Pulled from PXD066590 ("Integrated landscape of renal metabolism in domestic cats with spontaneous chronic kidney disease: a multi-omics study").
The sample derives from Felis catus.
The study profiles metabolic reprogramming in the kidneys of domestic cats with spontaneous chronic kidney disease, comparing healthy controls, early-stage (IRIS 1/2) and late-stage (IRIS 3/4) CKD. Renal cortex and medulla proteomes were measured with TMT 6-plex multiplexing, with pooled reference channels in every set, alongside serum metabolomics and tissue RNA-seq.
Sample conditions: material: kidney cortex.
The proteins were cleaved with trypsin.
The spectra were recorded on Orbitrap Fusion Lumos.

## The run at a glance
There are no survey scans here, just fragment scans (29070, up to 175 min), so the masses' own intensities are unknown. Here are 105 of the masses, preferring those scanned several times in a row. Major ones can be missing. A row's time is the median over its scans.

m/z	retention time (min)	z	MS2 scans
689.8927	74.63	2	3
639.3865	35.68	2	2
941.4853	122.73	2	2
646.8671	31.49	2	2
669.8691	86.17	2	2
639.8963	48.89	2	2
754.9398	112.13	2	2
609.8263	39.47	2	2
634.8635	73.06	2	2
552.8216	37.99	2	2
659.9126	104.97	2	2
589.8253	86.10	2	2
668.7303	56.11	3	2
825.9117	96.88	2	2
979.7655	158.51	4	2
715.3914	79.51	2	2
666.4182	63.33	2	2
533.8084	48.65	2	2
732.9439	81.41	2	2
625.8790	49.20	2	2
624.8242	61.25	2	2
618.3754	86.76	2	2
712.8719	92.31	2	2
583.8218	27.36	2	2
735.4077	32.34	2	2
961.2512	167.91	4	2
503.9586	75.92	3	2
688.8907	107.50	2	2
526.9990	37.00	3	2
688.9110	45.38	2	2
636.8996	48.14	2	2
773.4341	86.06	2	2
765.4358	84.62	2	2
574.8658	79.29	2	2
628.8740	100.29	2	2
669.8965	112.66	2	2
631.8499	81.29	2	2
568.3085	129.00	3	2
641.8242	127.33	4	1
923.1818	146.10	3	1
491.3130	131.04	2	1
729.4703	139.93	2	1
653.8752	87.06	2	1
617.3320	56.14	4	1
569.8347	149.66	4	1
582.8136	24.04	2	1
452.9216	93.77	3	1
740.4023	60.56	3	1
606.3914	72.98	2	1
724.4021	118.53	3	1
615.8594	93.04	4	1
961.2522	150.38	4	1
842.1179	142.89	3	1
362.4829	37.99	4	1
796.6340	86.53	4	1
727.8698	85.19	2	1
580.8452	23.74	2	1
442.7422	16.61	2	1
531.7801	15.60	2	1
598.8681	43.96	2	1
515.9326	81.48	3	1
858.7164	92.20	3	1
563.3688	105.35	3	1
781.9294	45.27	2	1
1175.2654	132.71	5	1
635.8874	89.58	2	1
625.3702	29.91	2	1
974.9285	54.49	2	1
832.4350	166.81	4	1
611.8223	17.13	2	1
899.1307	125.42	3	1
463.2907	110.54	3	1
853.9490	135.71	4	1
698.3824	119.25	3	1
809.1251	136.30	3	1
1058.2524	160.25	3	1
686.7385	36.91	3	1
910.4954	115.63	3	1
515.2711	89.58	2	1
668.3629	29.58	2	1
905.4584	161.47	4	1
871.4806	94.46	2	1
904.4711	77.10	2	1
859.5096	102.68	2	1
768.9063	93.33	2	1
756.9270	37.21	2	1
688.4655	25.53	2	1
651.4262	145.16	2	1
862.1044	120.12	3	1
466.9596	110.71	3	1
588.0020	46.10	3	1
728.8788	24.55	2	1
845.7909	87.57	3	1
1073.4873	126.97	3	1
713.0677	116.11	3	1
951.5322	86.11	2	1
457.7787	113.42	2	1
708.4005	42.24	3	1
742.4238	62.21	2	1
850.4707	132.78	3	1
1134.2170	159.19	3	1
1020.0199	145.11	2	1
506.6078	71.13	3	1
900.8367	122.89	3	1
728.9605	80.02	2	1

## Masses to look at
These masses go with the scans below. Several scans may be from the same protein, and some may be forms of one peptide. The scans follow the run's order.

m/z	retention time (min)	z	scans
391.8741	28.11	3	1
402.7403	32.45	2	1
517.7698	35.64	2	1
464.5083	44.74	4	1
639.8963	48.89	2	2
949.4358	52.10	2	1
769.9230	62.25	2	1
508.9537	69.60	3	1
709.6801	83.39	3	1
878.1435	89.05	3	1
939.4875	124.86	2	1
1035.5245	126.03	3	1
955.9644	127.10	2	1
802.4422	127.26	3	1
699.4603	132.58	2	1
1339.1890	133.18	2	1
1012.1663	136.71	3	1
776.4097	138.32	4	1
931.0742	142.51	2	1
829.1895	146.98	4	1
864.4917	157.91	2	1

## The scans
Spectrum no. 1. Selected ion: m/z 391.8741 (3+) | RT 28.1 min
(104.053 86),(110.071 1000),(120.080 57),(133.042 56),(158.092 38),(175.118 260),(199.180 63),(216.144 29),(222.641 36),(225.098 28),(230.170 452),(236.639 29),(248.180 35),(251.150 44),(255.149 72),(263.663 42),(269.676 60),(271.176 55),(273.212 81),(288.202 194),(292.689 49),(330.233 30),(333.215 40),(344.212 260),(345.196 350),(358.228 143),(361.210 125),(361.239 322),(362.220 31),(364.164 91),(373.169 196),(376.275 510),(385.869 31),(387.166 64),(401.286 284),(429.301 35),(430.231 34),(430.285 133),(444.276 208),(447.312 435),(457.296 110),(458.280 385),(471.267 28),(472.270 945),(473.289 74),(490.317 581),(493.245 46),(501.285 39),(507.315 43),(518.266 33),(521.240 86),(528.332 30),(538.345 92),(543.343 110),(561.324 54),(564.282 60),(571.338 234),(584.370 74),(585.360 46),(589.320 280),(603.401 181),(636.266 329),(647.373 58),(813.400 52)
Ion assignments:
104.053  immonium M
110.071  immonium H
133.042  immonium C(cam)
158.092  y1-NH3
175.118  y1
230.170  tag ion
269.676  y4 2+
271.176  y2-NH3
288.202  y2
333.215  a1
361.210  b1
385.869  precursor-H2O 3+
387.166  b4 2+
401.286  y3
493.245  a2
521.240  b2
538.345  y4
636.266  b3
813.400  y6
Ranking:
1. (tmt)-MC(cam)DHLIR - 99%
Protein: LPS responsive beige-like anchor protein (LRBA, A0ABI7YHW0)

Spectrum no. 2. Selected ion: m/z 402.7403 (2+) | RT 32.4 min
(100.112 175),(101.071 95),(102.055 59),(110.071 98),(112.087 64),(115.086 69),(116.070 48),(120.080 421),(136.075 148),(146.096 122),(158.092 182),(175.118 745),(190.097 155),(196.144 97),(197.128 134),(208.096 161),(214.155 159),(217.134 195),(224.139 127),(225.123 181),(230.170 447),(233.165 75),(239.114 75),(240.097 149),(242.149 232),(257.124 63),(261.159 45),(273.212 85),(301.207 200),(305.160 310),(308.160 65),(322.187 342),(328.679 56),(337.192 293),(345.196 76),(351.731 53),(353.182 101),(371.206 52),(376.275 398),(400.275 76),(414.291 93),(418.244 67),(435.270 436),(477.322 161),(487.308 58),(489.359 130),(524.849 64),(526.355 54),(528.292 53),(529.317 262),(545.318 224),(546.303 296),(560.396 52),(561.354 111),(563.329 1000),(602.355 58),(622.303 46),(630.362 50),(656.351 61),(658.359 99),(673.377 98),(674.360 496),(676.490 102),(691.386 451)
Ion assignments: no ion series assigned
Ranking: no confident match

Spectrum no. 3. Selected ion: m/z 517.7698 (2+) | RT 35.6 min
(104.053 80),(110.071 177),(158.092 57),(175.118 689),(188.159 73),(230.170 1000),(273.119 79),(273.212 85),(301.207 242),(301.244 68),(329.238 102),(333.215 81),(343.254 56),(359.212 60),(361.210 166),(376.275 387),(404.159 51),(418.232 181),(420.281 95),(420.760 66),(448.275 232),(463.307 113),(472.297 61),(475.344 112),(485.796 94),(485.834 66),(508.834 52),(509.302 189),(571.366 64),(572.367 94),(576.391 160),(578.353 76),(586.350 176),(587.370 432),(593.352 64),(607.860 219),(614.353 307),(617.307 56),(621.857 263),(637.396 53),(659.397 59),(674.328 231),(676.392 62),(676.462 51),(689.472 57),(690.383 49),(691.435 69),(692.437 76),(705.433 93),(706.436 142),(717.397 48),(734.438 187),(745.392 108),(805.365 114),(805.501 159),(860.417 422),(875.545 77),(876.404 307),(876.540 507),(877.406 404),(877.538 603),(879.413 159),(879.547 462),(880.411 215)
Ion assignments:
104.053  immonium M
158.092  y1-NH3
175.118  y1
230.170  tag ion
273.119  y2-NH3
333.215  a1
361.210  b1
404.159  y3-NH3
418.232  b2
614.353  b4
617.307  y5
674.328  y6
717.397  a5
745.392  b5
860.417  b6
Ranking:
1. (tmt)-MGPVMDR - 95%
Protein: RRM domain-containing protein (HNRNPM, A0ABI7ZIK1)

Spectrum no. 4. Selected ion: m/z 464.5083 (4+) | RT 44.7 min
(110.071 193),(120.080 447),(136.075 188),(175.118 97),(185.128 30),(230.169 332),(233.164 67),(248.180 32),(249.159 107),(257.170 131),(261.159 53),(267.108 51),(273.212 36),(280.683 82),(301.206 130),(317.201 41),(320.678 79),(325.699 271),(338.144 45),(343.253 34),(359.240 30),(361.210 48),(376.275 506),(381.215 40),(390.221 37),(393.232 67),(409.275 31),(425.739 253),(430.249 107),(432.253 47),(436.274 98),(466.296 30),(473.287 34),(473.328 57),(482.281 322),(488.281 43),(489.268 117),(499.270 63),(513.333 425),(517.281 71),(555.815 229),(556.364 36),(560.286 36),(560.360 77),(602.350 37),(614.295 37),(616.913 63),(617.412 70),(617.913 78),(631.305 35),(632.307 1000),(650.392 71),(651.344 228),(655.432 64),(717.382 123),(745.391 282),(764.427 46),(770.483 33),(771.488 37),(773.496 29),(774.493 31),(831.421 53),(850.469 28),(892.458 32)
Ion assignments:
110.071  immonium H
120.080  immonium F
185.128  int LA
230.169  tag ion
233.164  int LF-CO
257.170  y2 2+
261.159  int LF
267.108  int EH
273.212  a1
301.206  b1
325.699  y3 2+
338.144  int AEH
376.275  y1
381.215  y4-H2O 2+
390.221  y4 2+
425.739  y5 2+
430.249  b2
482.281  y6 2+
489.268  int DLFL
499.270  b3-H2O
513.333  y2
517.281  b3
555.815  y7 2+
614.295  b4-H2O
632.307  b4
650.392  y3
745.391  b5
850.469  y5
892.458  b6
Ranking:
1. (tmt)-AESDLFLAEHHK(tmt) - 99%
Protein: LPS responsive beige-like anchor protein (LRBA, A0ABI7YHW0)

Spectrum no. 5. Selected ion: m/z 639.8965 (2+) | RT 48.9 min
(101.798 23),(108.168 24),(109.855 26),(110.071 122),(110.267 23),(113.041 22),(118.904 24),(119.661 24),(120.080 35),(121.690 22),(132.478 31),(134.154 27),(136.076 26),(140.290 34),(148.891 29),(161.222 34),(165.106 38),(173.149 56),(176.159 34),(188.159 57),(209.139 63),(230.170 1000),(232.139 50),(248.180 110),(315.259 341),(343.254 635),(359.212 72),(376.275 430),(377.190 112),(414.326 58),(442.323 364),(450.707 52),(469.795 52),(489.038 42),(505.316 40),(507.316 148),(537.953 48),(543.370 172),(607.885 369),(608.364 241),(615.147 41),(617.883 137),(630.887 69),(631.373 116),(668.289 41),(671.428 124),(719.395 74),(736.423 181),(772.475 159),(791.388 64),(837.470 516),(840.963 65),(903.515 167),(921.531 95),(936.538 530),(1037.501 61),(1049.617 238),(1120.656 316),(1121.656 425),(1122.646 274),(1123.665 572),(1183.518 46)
Ion assignments:
230.170  tag ion
315.259  a1
343.254  b1
376.275  y1
507.316  y2
543.370  b3
608.364  y3
630.887  precursor-H2O 2+
671.428  b4
719.395  y4-NH3
736.423  y4
772.475  b5
903.515  b6
936.538  y6
Ranking:
1. (tmt)-LLSQTMK(tmt) - 98%
Protein: LPS responsive beige-like anchor protein (LRBA, A0ABI7YHW0)

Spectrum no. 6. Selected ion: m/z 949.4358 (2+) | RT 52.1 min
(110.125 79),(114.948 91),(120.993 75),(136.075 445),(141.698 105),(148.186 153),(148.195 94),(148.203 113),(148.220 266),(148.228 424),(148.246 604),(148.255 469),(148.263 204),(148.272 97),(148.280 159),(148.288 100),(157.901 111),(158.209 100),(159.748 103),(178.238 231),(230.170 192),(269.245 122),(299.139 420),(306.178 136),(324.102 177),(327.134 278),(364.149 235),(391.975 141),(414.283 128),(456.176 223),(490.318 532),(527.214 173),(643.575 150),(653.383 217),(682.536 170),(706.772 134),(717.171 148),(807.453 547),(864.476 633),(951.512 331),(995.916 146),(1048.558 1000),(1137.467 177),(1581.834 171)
Ion assignments:
136.075  immonium Y
230.170  tag ion
299.139  a2
324.102  int YC(cam)
327.134  b2
364.149  int YEA
456.176  b3
490.318  y3
527.214  b4
653.383  y4
807.453  y6
864.476  y7
951.512  y8
1048.558  y9
Ranking:
1. YYEAYC(cam)PSGPGYGGK(tmt) - 99%
Protein: LIM zinc-binding domain-containing protein (LPP, A0ABI8AAJ6)

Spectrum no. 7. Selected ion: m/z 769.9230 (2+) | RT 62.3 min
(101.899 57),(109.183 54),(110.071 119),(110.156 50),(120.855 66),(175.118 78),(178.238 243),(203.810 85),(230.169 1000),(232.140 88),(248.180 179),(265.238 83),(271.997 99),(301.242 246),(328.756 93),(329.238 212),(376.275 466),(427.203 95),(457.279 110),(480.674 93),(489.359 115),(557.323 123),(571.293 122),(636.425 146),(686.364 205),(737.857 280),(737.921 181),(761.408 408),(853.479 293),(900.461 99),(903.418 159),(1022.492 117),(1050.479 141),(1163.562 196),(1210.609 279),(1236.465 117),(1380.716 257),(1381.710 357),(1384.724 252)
Ion assignments:
230.169  tag ion
301.242  a1
329.238  b1
376.275  y1
489.359  y2
557.323  b3
636.425  y3
686.364  b4
761.408  precursor-NH3 2+
853.479  y5
903.418  b6
1022.492  a7
1050.479  b7
1163.562  b8
1210.609  y8
Ranking:
1. (tmt)-VNNEGC(cam)FIK(tmt) - 99%
Protein: Tetraspanin (TSPAN6, A0ABI7W416)

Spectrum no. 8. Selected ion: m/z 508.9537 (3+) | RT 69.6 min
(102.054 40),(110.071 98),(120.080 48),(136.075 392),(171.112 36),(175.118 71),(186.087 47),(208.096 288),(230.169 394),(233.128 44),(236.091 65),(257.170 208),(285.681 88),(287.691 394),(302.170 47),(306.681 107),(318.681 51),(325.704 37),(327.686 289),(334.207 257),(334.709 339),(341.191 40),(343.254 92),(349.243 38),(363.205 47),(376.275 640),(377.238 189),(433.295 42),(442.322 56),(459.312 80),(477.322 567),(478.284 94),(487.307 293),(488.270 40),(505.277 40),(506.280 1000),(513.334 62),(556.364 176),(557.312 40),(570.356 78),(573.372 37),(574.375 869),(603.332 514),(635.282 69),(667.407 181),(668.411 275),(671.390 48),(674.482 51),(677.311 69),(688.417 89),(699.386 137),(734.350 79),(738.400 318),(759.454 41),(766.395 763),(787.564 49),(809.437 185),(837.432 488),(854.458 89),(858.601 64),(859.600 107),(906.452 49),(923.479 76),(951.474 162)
Ion assignments:
102.054  immonium E
120.080  immonium F
136.075  immonium Y
186.087  int AN
230.169  tag ion
287.691  y3 2+
349.243  a1
376.275  y1
377.238  b1
459.312  y2-H2O
477.322  y2
478.284  a2
488.270  b2-H2O
506.280  b2
556.364  y3-H2O
574.375  y3
603.332  b3
671.390  y4-NH3
688.417  y4
738.400  a4
759.454  y5
766.395  b4
809.437  a5
837.432  b5
923.479  a6
951.474  b6
Ranking:
1. (tmt)-FEPYANPTK(tmt) - 99%
Protein: RRM domain-containing protein (HNRNPM, A0ABI7ZIK1)

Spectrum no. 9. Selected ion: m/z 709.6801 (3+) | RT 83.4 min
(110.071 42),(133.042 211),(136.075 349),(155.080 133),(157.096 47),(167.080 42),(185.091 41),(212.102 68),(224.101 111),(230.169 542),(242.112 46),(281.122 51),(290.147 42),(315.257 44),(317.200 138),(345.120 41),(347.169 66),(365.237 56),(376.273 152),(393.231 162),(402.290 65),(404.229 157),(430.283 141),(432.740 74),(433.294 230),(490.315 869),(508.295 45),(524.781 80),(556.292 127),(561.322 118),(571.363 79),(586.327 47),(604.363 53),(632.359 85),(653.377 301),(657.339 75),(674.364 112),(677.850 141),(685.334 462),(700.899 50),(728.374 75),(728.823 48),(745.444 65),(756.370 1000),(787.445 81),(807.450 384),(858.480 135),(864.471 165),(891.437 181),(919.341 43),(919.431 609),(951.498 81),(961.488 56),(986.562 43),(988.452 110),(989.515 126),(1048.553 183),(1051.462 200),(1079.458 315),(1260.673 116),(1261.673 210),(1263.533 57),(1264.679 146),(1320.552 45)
Compared with scan 6, this peptide measures about 229.16 Da heavier. Shared peaks include that scan's y3, y4, y6, y7, y8 and y9. Moved by the same mass: scan 6's b2 to 556.292, b3 to 685.334, b4 to 756.370.
Ion assignments:
133.042  immonium C(cam)
136.075  immonium Y
155.080  int GP
157.096  int PS-CO
167.080  int PS-H2O
185.091  int PS
212.102  int GPG
224.101  int PSG-H2O
230.169  tag ion
242.112  int PSG
345.120  int C(cam)PS
365.237  a1
376.273  y1
393.231  b1
404.229  y6 2+
432.740  y7 2+
433.294  y2
490.315  y3
524.781  y9 2+
556.292  b2
653.377  y4
657.339  a3
685.334  b3
728.374  a4
756.370  b4
807.450  y6
864.471  y7
891.437  a5
919.431  b5
951.498  y8
1048.553  y9
1051.462  a6
1079.458  b6
Ranking:
1. (tmt)-YYEAYC(cam)PSGPGYGGK(tmt) - 99%
Protein: LIM zinc-binding domain-containing protein (LPP, A0ABI8AAJ6)

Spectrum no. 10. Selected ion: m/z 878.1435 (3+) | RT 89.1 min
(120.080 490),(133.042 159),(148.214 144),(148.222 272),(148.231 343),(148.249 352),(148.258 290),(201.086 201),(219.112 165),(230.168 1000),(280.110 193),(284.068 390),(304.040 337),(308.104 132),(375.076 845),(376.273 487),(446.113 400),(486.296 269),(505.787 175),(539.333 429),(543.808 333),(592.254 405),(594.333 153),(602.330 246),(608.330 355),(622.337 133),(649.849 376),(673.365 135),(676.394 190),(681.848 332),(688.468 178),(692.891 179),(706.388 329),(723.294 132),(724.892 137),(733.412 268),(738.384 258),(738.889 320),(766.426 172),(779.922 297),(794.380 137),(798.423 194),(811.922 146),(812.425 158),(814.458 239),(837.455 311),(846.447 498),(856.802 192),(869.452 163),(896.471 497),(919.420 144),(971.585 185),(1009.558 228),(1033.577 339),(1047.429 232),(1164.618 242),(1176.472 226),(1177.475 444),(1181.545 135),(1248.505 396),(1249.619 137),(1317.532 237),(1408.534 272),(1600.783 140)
Ion assignments:
120.080  immonium F
230.168  tag ion
376.273  y1
486.296  b5 2+
539.333  y2
543.808  b6 2+
608.330  b7 2+
676.394  y3
681.848  b8 2+
688.468  b2
733.412  y4
738.384  b9 2+
738.889  b9 2+ isotope
811.922  b10 2+
812.425  b10 2+ isotope
896.471  y5
971.585  b5
1009.558  y6
Ranking:
1. (tmt)-TK(tmt)PADDEM(ox)LFIYGHYK(tmt) via the M+1 peak - 99%
Protein: Acyl-CoA-binding protein (REEP5, A0ABI7WN12)

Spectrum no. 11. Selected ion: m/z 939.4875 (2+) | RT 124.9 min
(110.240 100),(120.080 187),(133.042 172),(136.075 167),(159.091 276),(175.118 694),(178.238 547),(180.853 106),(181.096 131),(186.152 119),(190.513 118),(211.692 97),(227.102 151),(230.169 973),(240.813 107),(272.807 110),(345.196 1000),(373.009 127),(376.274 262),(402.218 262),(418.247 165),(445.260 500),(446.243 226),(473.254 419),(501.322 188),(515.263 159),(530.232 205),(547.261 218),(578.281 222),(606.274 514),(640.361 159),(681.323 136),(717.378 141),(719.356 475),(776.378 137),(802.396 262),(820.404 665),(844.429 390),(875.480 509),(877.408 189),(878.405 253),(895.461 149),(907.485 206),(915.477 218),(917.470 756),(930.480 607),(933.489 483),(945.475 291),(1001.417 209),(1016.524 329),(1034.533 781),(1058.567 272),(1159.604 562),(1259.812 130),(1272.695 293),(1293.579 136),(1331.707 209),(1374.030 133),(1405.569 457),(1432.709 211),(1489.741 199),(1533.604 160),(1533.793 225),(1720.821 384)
Ion assignments:
133.042  immonium C(cam)
159.091  immonium W
175.118  y1
230.169  tag ion
345.196  b1
418.247  a2
446.243  b2
530.232  y4-NH3
547.261  y4
578.281  a3
606.274  b3
719.356  b4
802.396  b5-H2O
820.404  b5
844.429  y7
915.477  b6-H2O
930.480  precursor-H2O 2+
933.489  b6
945.475  y8
1016.524  b7-H2O
1034.533  b7
1058.567  y9
1159.604  y10
1272.695  y11
1331.707  b10
1432.709  y12
Ranking:
1. (tmt)-DTC(cam)LTITPTVWGER - 99%
Protein: Carbohydrate kinase FGGY N-terminal domain-containing protein (A0ABI7ZVS4)

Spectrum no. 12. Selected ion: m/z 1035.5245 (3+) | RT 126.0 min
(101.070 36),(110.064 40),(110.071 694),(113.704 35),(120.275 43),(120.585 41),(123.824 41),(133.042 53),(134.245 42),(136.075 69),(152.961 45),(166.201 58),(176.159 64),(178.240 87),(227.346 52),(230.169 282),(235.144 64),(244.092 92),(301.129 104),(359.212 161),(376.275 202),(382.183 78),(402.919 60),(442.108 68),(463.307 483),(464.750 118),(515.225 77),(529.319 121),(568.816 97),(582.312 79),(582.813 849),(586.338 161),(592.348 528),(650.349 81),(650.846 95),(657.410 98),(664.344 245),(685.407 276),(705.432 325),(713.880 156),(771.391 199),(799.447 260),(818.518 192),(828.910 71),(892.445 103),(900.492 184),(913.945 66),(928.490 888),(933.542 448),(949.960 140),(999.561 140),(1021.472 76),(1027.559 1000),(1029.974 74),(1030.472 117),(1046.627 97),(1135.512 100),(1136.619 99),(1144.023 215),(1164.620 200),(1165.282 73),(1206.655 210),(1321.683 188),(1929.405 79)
Ion assignments:
101.070  immonium Q
110.071  immonium H
133.042  immonium C(cam)
136.075  immonium Y
230.169  tag ion
244.092  int NE
301.129  int HY
359.212  b1
376.275  y1
463.307  y2
515.225  int HYVD
529.319  b3
582.813  b9 2+
586.338  b4
592.348  y3
657.410  a5
664.344  b10 2+
685.407  b5
705.432  y4
713.880  b11 2+
771.391  b12 2+
799.447  b6
818.518  y5
892.445  b14 2+
900.492  a7
928.490  b7
933.542  y6
949.960  b15 2+
999.561  a8
1027.559  b8
1029.974  b16 2+
1030.472  b16 2+ isotope
1046.627  y7
1135.512  b18-NH3 2+
1136.619  a9
1144.023  b18 2+
1164.620  b9
1206.655  y8
1321.683  y9
Ranking:
1. (tmt)-EGLGVNEVHYVDNQDC(cam)IDLIESK(tmt) - 99%
Protein: Unconventional myosin-VI (MYO6, A0ABI7XDY8)

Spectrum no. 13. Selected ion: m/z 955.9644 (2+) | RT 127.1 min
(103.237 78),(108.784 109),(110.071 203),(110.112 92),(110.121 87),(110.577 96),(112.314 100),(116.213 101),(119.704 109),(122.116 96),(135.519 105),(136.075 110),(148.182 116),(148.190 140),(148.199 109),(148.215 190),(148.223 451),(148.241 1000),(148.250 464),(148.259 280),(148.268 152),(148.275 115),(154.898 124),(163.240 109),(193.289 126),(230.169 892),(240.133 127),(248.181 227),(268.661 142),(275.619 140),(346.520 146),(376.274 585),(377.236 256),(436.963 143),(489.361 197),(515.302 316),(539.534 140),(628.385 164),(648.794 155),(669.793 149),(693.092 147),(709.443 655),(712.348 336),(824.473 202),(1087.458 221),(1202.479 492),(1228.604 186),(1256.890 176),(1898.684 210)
Ion assignments:
136.075  immonium Y
230.169  tag ion
376.274  y1
377.236  b1
489.361  y2
648.794  y9-H2O 2+
709.443  y4
712.348  b4
824.473  y5
1087.458  b7
1202.479  b8
Ranking:
1. (tmt)-FGYDEMDN(deam)GYLK(tmt) - 90%
Protein: Acyl-coenzyme A oxidase (ACOX1, A0ABI8AGI4)

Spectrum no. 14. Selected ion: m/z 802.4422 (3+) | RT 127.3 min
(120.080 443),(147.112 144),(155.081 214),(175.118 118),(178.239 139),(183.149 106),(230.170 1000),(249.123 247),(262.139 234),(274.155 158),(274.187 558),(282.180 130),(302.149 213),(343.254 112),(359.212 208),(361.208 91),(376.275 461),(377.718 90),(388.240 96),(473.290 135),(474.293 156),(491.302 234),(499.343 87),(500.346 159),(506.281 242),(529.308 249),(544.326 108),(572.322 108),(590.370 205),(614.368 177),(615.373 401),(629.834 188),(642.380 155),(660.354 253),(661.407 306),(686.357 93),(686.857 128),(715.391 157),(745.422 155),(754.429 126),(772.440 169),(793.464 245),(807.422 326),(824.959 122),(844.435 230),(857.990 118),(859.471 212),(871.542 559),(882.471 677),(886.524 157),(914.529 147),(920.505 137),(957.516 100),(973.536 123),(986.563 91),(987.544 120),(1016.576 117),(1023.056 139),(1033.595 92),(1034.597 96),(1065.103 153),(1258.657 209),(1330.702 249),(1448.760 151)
Ion assignments: no ion series assigned
Ranking: no reliable match

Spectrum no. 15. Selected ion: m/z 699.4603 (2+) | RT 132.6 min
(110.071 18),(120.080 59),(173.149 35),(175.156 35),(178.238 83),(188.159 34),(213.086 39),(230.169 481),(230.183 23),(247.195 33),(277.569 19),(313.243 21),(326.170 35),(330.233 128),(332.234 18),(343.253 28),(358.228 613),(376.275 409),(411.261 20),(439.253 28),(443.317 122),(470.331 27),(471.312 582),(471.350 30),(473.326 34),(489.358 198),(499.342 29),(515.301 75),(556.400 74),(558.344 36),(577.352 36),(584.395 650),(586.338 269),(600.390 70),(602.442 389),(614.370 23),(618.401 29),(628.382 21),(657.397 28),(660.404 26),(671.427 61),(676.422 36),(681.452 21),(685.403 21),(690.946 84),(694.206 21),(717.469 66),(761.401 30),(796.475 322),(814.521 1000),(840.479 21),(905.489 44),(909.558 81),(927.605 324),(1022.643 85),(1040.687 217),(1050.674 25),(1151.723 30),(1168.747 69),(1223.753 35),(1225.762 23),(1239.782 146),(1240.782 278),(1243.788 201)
Ion assignments:
213.086  int PD
230.169  tag ion
326.170  int LPD
330.233  a1
358.228  b1
376.275  y1
439.253  int ILPD
443.317  a2
471.312  b2
471.350  y2-H2O
489.358  y2
556.400  a3
584.395  b3
602.442  y3
681.452  b4
690.946  precursor-NH3 2+
717.469  y4
796.475  b5
814.521  y5
909.558  b6
927.605  y6
1022.643  b7
1040.687  y7
Ranking:
1. (tmt)-QILPDILK(tmt) - 99%
Protein: Cystathionine beta-synthase (CBS, A0ABI7ZK01)

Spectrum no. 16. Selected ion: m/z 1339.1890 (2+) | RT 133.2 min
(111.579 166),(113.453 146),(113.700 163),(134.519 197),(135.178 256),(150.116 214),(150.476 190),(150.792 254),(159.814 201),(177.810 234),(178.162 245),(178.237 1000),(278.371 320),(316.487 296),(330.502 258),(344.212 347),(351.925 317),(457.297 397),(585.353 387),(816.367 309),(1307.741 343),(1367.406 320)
Ion assignments:
344.212  b1
457.297  b2
Ranking:
1. (tmt)-NLIDSM(ox)DQTAFAGFSFVNPK(tmt) via the M+1 peak - 50%
2. other - 50%
Protein: protein kinase C (PRKCQ, A0ABI7YZR1), if the peptide is right

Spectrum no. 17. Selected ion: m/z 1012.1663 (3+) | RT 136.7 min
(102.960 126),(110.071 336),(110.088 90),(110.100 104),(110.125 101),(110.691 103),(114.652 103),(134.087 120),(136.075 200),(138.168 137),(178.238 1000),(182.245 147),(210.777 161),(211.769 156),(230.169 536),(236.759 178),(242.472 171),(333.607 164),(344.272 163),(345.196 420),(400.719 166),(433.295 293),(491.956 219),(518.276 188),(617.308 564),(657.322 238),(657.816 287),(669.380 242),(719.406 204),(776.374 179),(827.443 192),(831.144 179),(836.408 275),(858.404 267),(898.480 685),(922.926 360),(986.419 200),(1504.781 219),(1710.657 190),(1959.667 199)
Ion assignments:
110.071  immonium H
136.075  immonium Y
230.169  tag ion
345.196  b1
433.295  y2
518.276  b8 2+
617.308  b4
657.322  b10 2+
827.443  b6
836.408  y5
858.404  b14 2+
898.480  b7
922.926  b15 2+
Ranking:
1. (tmt)-N(deam)ASNPLAHYDTTAEEILQQC(cam)DGK(tmt) - 85%
2. other - 15%
Protein: Cystathionine beta-synthase (CBS, A0ABI7ZK01)

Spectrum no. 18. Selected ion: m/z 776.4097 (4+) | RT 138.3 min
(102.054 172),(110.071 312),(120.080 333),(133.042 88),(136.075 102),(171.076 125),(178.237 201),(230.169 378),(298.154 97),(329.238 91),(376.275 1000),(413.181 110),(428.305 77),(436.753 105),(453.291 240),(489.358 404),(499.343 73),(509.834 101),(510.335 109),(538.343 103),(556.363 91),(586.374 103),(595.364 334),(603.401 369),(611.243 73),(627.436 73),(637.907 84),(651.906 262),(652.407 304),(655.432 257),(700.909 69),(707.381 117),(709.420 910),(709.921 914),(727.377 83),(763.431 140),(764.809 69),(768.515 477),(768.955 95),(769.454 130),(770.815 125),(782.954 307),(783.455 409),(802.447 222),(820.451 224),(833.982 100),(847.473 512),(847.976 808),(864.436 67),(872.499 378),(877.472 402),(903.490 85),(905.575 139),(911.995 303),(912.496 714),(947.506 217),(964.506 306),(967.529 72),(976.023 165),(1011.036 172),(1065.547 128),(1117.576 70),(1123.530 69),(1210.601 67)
Ion assignments:
102.054  immonium E
110.071  immonium H
120.080  immonium F
133.042  immonium C(cam)
230.169  tag ion
329.238  b1
376.275  y1
428.305  b2
453.291  b7 2+
489.358  y2
499.343  b3
509.834  b8 2+
510.335  b8 2+ isotope
538.343  b9 2+
556.363  b4
586.374  y3-NH3
595.364  b10 2+
603.401  y3
627.436  a5
651.906  b11 2+
652.407  b11 2+ isotope
655.432  b5
700.909  b12-NH3 2+
709.420  b12 2+
709.921  b12 2+ isotope
763.431  y4
768.515  b6
782.954  b13 2+
783.455  b13 2+ isotope
820.451  y5
847.473  b14 2+
847.976  b14 2+ isotope
877.472  y6
903.490  b15-NH3 2+
905.575  b7
911.995  b15 2+
947.506  b16 2+
964.506  y7
976.023  b17 2+
1011.036  b18-NH3 2+
1065.547  y8
Ranking:
1. (tmt)-VVAGVLHLGNIDFEEAGSTSGGC(cam)NLK(tmt) - 99%
Protein: Unconventional myosin-VI (MYO6, A0ABI7XDY8)

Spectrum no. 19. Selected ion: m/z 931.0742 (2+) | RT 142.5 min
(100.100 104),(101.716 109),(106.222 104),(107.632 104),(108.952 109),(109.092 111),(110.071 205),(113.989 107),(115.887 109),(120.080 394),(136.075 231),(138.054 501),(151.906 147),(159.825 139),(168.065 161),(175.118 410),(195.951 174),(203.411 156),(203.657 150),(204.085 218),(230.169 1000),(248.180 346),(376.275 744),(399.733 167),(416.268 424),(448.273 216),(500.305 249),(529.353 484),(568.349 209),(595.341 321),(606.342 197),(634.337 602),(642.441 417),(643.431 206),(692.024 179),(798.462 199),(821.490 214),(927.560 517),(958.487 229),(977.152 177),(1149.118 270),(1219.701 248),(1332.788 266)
Ion assignments:
230.169  tag ion
376.275  y1
416.268  b2
529.353  b3
642.441  b4
821.490  y6
927.560  b7
1219.701  y10
1332.788  y11
Ranking:
1. (tmt)-SVILGIDLGTTSVK(tmt) - 90%
Protein: Carbohydrate kinase FGGY N-terminal domain-containing protein (A0ABI7ZVS4)

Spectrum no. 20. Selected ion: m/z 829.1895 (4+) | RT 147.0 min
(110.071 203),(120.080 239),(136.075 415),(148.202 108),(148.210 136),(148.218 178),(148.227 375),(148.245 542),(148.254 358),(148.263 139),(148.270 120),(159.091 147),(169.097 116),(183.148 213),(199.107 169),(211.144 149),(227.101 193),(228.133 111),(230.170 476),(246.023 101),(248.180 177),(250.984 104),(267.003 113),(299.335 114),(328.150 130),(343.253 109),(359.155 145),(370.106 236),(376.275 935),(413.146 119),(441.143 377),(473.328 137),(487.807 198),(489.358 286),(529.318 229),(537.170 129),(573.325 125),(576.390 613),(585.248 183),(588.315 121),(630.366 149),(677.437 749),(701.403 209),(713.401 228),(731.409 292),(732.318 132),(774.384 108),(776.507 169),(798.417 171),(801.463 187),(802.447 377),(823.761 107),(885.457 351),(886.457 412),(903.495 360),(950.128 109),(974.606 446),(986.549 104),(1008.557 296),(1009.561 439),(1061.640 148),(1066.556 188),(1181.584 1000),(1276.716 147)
Ion assignments:
120.080  immonium F
136.075  immonium Y
199.107  int PT
227.101  int PE
228.133  int LN
230.170  tag ion
328.150  int PET
359.155  int ETQ
376.275  y1
487.807  y7 2+
489.358  y2
529.318  b3
576.390  y3
585.248  int PETQE
630.366  b4
677.437  y4
713.401  b5-H2O
731.409  b5
732.318  int PETQEF
776.507  y5
802.447  b6
903.495  b7
974.606  y7
1061.640  y8
1066.556  b8
1181.584  b9
Ranking:
1. (tmt)-GLETTATYDPETQEFILNSPTVTSIK(tmt) - 99%
Protein: Acyl-coenzyme A oxidase (ACOX1, A0ABI8AGI4)

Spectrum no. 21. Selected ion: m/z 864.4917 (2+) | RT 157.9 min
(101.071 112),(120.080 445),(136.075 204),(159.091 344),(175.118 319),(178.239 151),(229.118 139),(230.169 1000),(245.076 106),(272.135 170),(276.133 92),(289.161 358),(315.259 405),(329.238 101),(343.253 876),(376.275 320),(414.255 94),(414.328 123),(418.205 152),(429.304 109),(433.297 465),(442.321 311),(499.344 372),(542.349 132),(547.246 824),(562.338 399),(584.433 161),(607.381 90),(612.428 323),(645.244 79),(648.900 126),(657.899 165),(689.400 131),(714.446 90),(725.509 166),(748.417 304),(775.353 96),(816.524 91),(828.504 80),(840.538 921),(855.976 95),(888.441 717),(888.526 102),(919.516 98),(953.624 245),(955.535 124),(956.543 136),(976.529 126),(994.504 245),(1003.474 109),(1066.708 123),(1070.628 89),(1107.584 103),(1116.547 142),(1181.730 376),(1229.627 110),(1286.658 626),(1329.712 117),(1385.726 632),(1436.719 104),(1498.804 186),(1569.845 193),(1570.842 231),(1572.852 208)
Ion assignments:
175.118  y1
229.118  int LD
230.169  tag ion
245.076  int DE
272.135  y2-NH3
289.161  y2
315.259  a1
343.253  b1
414.328  a2
418.205  y3
442.321  b2
499.344  b3
547.246  y4
584.433  a4
612.428  b4
645.244  y5-NH3
725.509  b5
775.353  y6
840.538  b6
855.976  precursor-NH3 2+
888.441  y7
953.624  b7
1003.474  y8
1066.708  b8
1116.547  y9
1181.730  b9
1229.627  y10
1286.658  y11
1385.726  y12
Ranking:
1. (tmt)-LVGILDILDEENR - 99%
Protein: Unconventional myosin-VI (MYO6, A0ABI7XDY8)

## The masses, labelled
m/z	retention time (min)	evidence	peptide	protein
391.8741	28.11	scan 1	(tmt)-MC(cam)DHLIR	LRBA
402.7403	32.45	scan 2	not assigned	-
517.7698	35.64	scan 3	(tmt)-MGPVMDR	HNRNPM
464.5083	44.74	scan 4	(tmt)-AESDLFLAEHHK(tmt)	LRBA
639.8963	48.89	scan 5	(tmt)-LLSQTMK(tmt)	LRBA
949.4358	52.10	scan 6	YYEAYC(cam)PSGPGYGGK(tmt)	LPP
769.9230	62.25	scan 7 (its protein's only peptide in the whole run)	(tmt)-VNNEGC(cam)FIK(tmt)	TSPAN6 (rests on one peptide)
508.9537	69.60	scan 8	(tmt)-FEPYANPTK(tmt)	HNRNPM
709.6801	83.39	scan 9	(tmt)-YYEAYC(cam)PSGPGYGGK(tmt)	LPP
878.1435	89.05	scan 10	(tmt)-TK(tmt)PADDEM(ox)LFIYGHYK(tmt) via the M+1 peak	REEP5
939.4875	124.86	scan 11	(tmt)-DTC(cam)LTITPTVWGER	Carbohydrate kinase FGGY N-terminal domain-containing protein (A0ABI7ZVS4)
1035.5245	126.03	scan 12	(tmt)-EGLGVNEVHYVDNQDC(cam)IDLIESK(tmt)	MYO6
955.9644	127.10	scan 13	(tmt)-FGYDEMDN(deam)GYLK(tmt)	ACOX1
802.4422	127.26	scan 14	not assigned	-
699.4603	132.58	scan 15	(tmt)-QILPDILK(tmt)	CBS
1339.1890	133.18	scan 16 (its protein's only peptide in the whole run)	(tmt)-NLIDSM(ox)DQTAFAGFSFVNPK(tmt) via the M+1 peak (only a guess)	PRKCQ, if the peptide is right (rests on one peptide)
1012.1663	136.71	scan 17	(tmt)-N(deam)ASNPLAHYDTTAEEILQQC(cam)DGK(tmt)	CBS
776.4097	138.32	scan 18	(tmt)-VVAGVLHLGNIDFEEAGSTSGGC(cam)NLK(tmt)	MYO6
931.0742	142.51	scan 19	(tmt)-SVILGIDLGTTSVK(tmt)	Carbohydrate kinase FGGY N-terminal domain-containing protein (A0ABI7ZVS4)
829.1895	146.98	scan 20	(tmt)-GLETTATYDPETQEFILNSPTVTSIK(tmt)	ACOX1
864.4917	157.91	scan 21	(tmt)-LVGILDILDEENR	MYO6

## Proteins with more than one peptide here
- Scans 1, 4 and 5: 3 peptides of LPS responsive beige-like anchor protein (LRBA, A0ABI7YHW0). These scans cover residues 393-404, 1885-1891 and 1936-1942 of its 2871 residues.
- Scans 3 and 8: 2 peptides of RRM domain-containing protein (HNRNPM, A0ABI7ZIK1). These scans cover residues 127-135 and 595-601 of its 781 residues.
- Scans 11 and 19: 2 peptides of Carbohydrate kinase FGGY N-terminal domain-containing protein (A0ABI7ZVS4). These scans cover residues 5-18 and 363-376 of its 450 residues.
- Scans 12, 18 and 21: 3 peptides of Unconventional myosin-VI (MYO6, A0ABI7XDY8). These scans cover residues 340-365 and 499-534 of its 1294 residues.
- Scans 13 and 20: 2 peptides of Acyl-coenzyme A oxidase (ACOX1, A0ABI8AGI4). These scans cover residues 81-106 and 162-173 of its 593 residues.
- Scans 15 and 17: 2 peptides of Cystathionine beta-synthase (CBS, A0ABI7ZK01). These scans cover residues 314-321 and 464-486 of its 830 residues.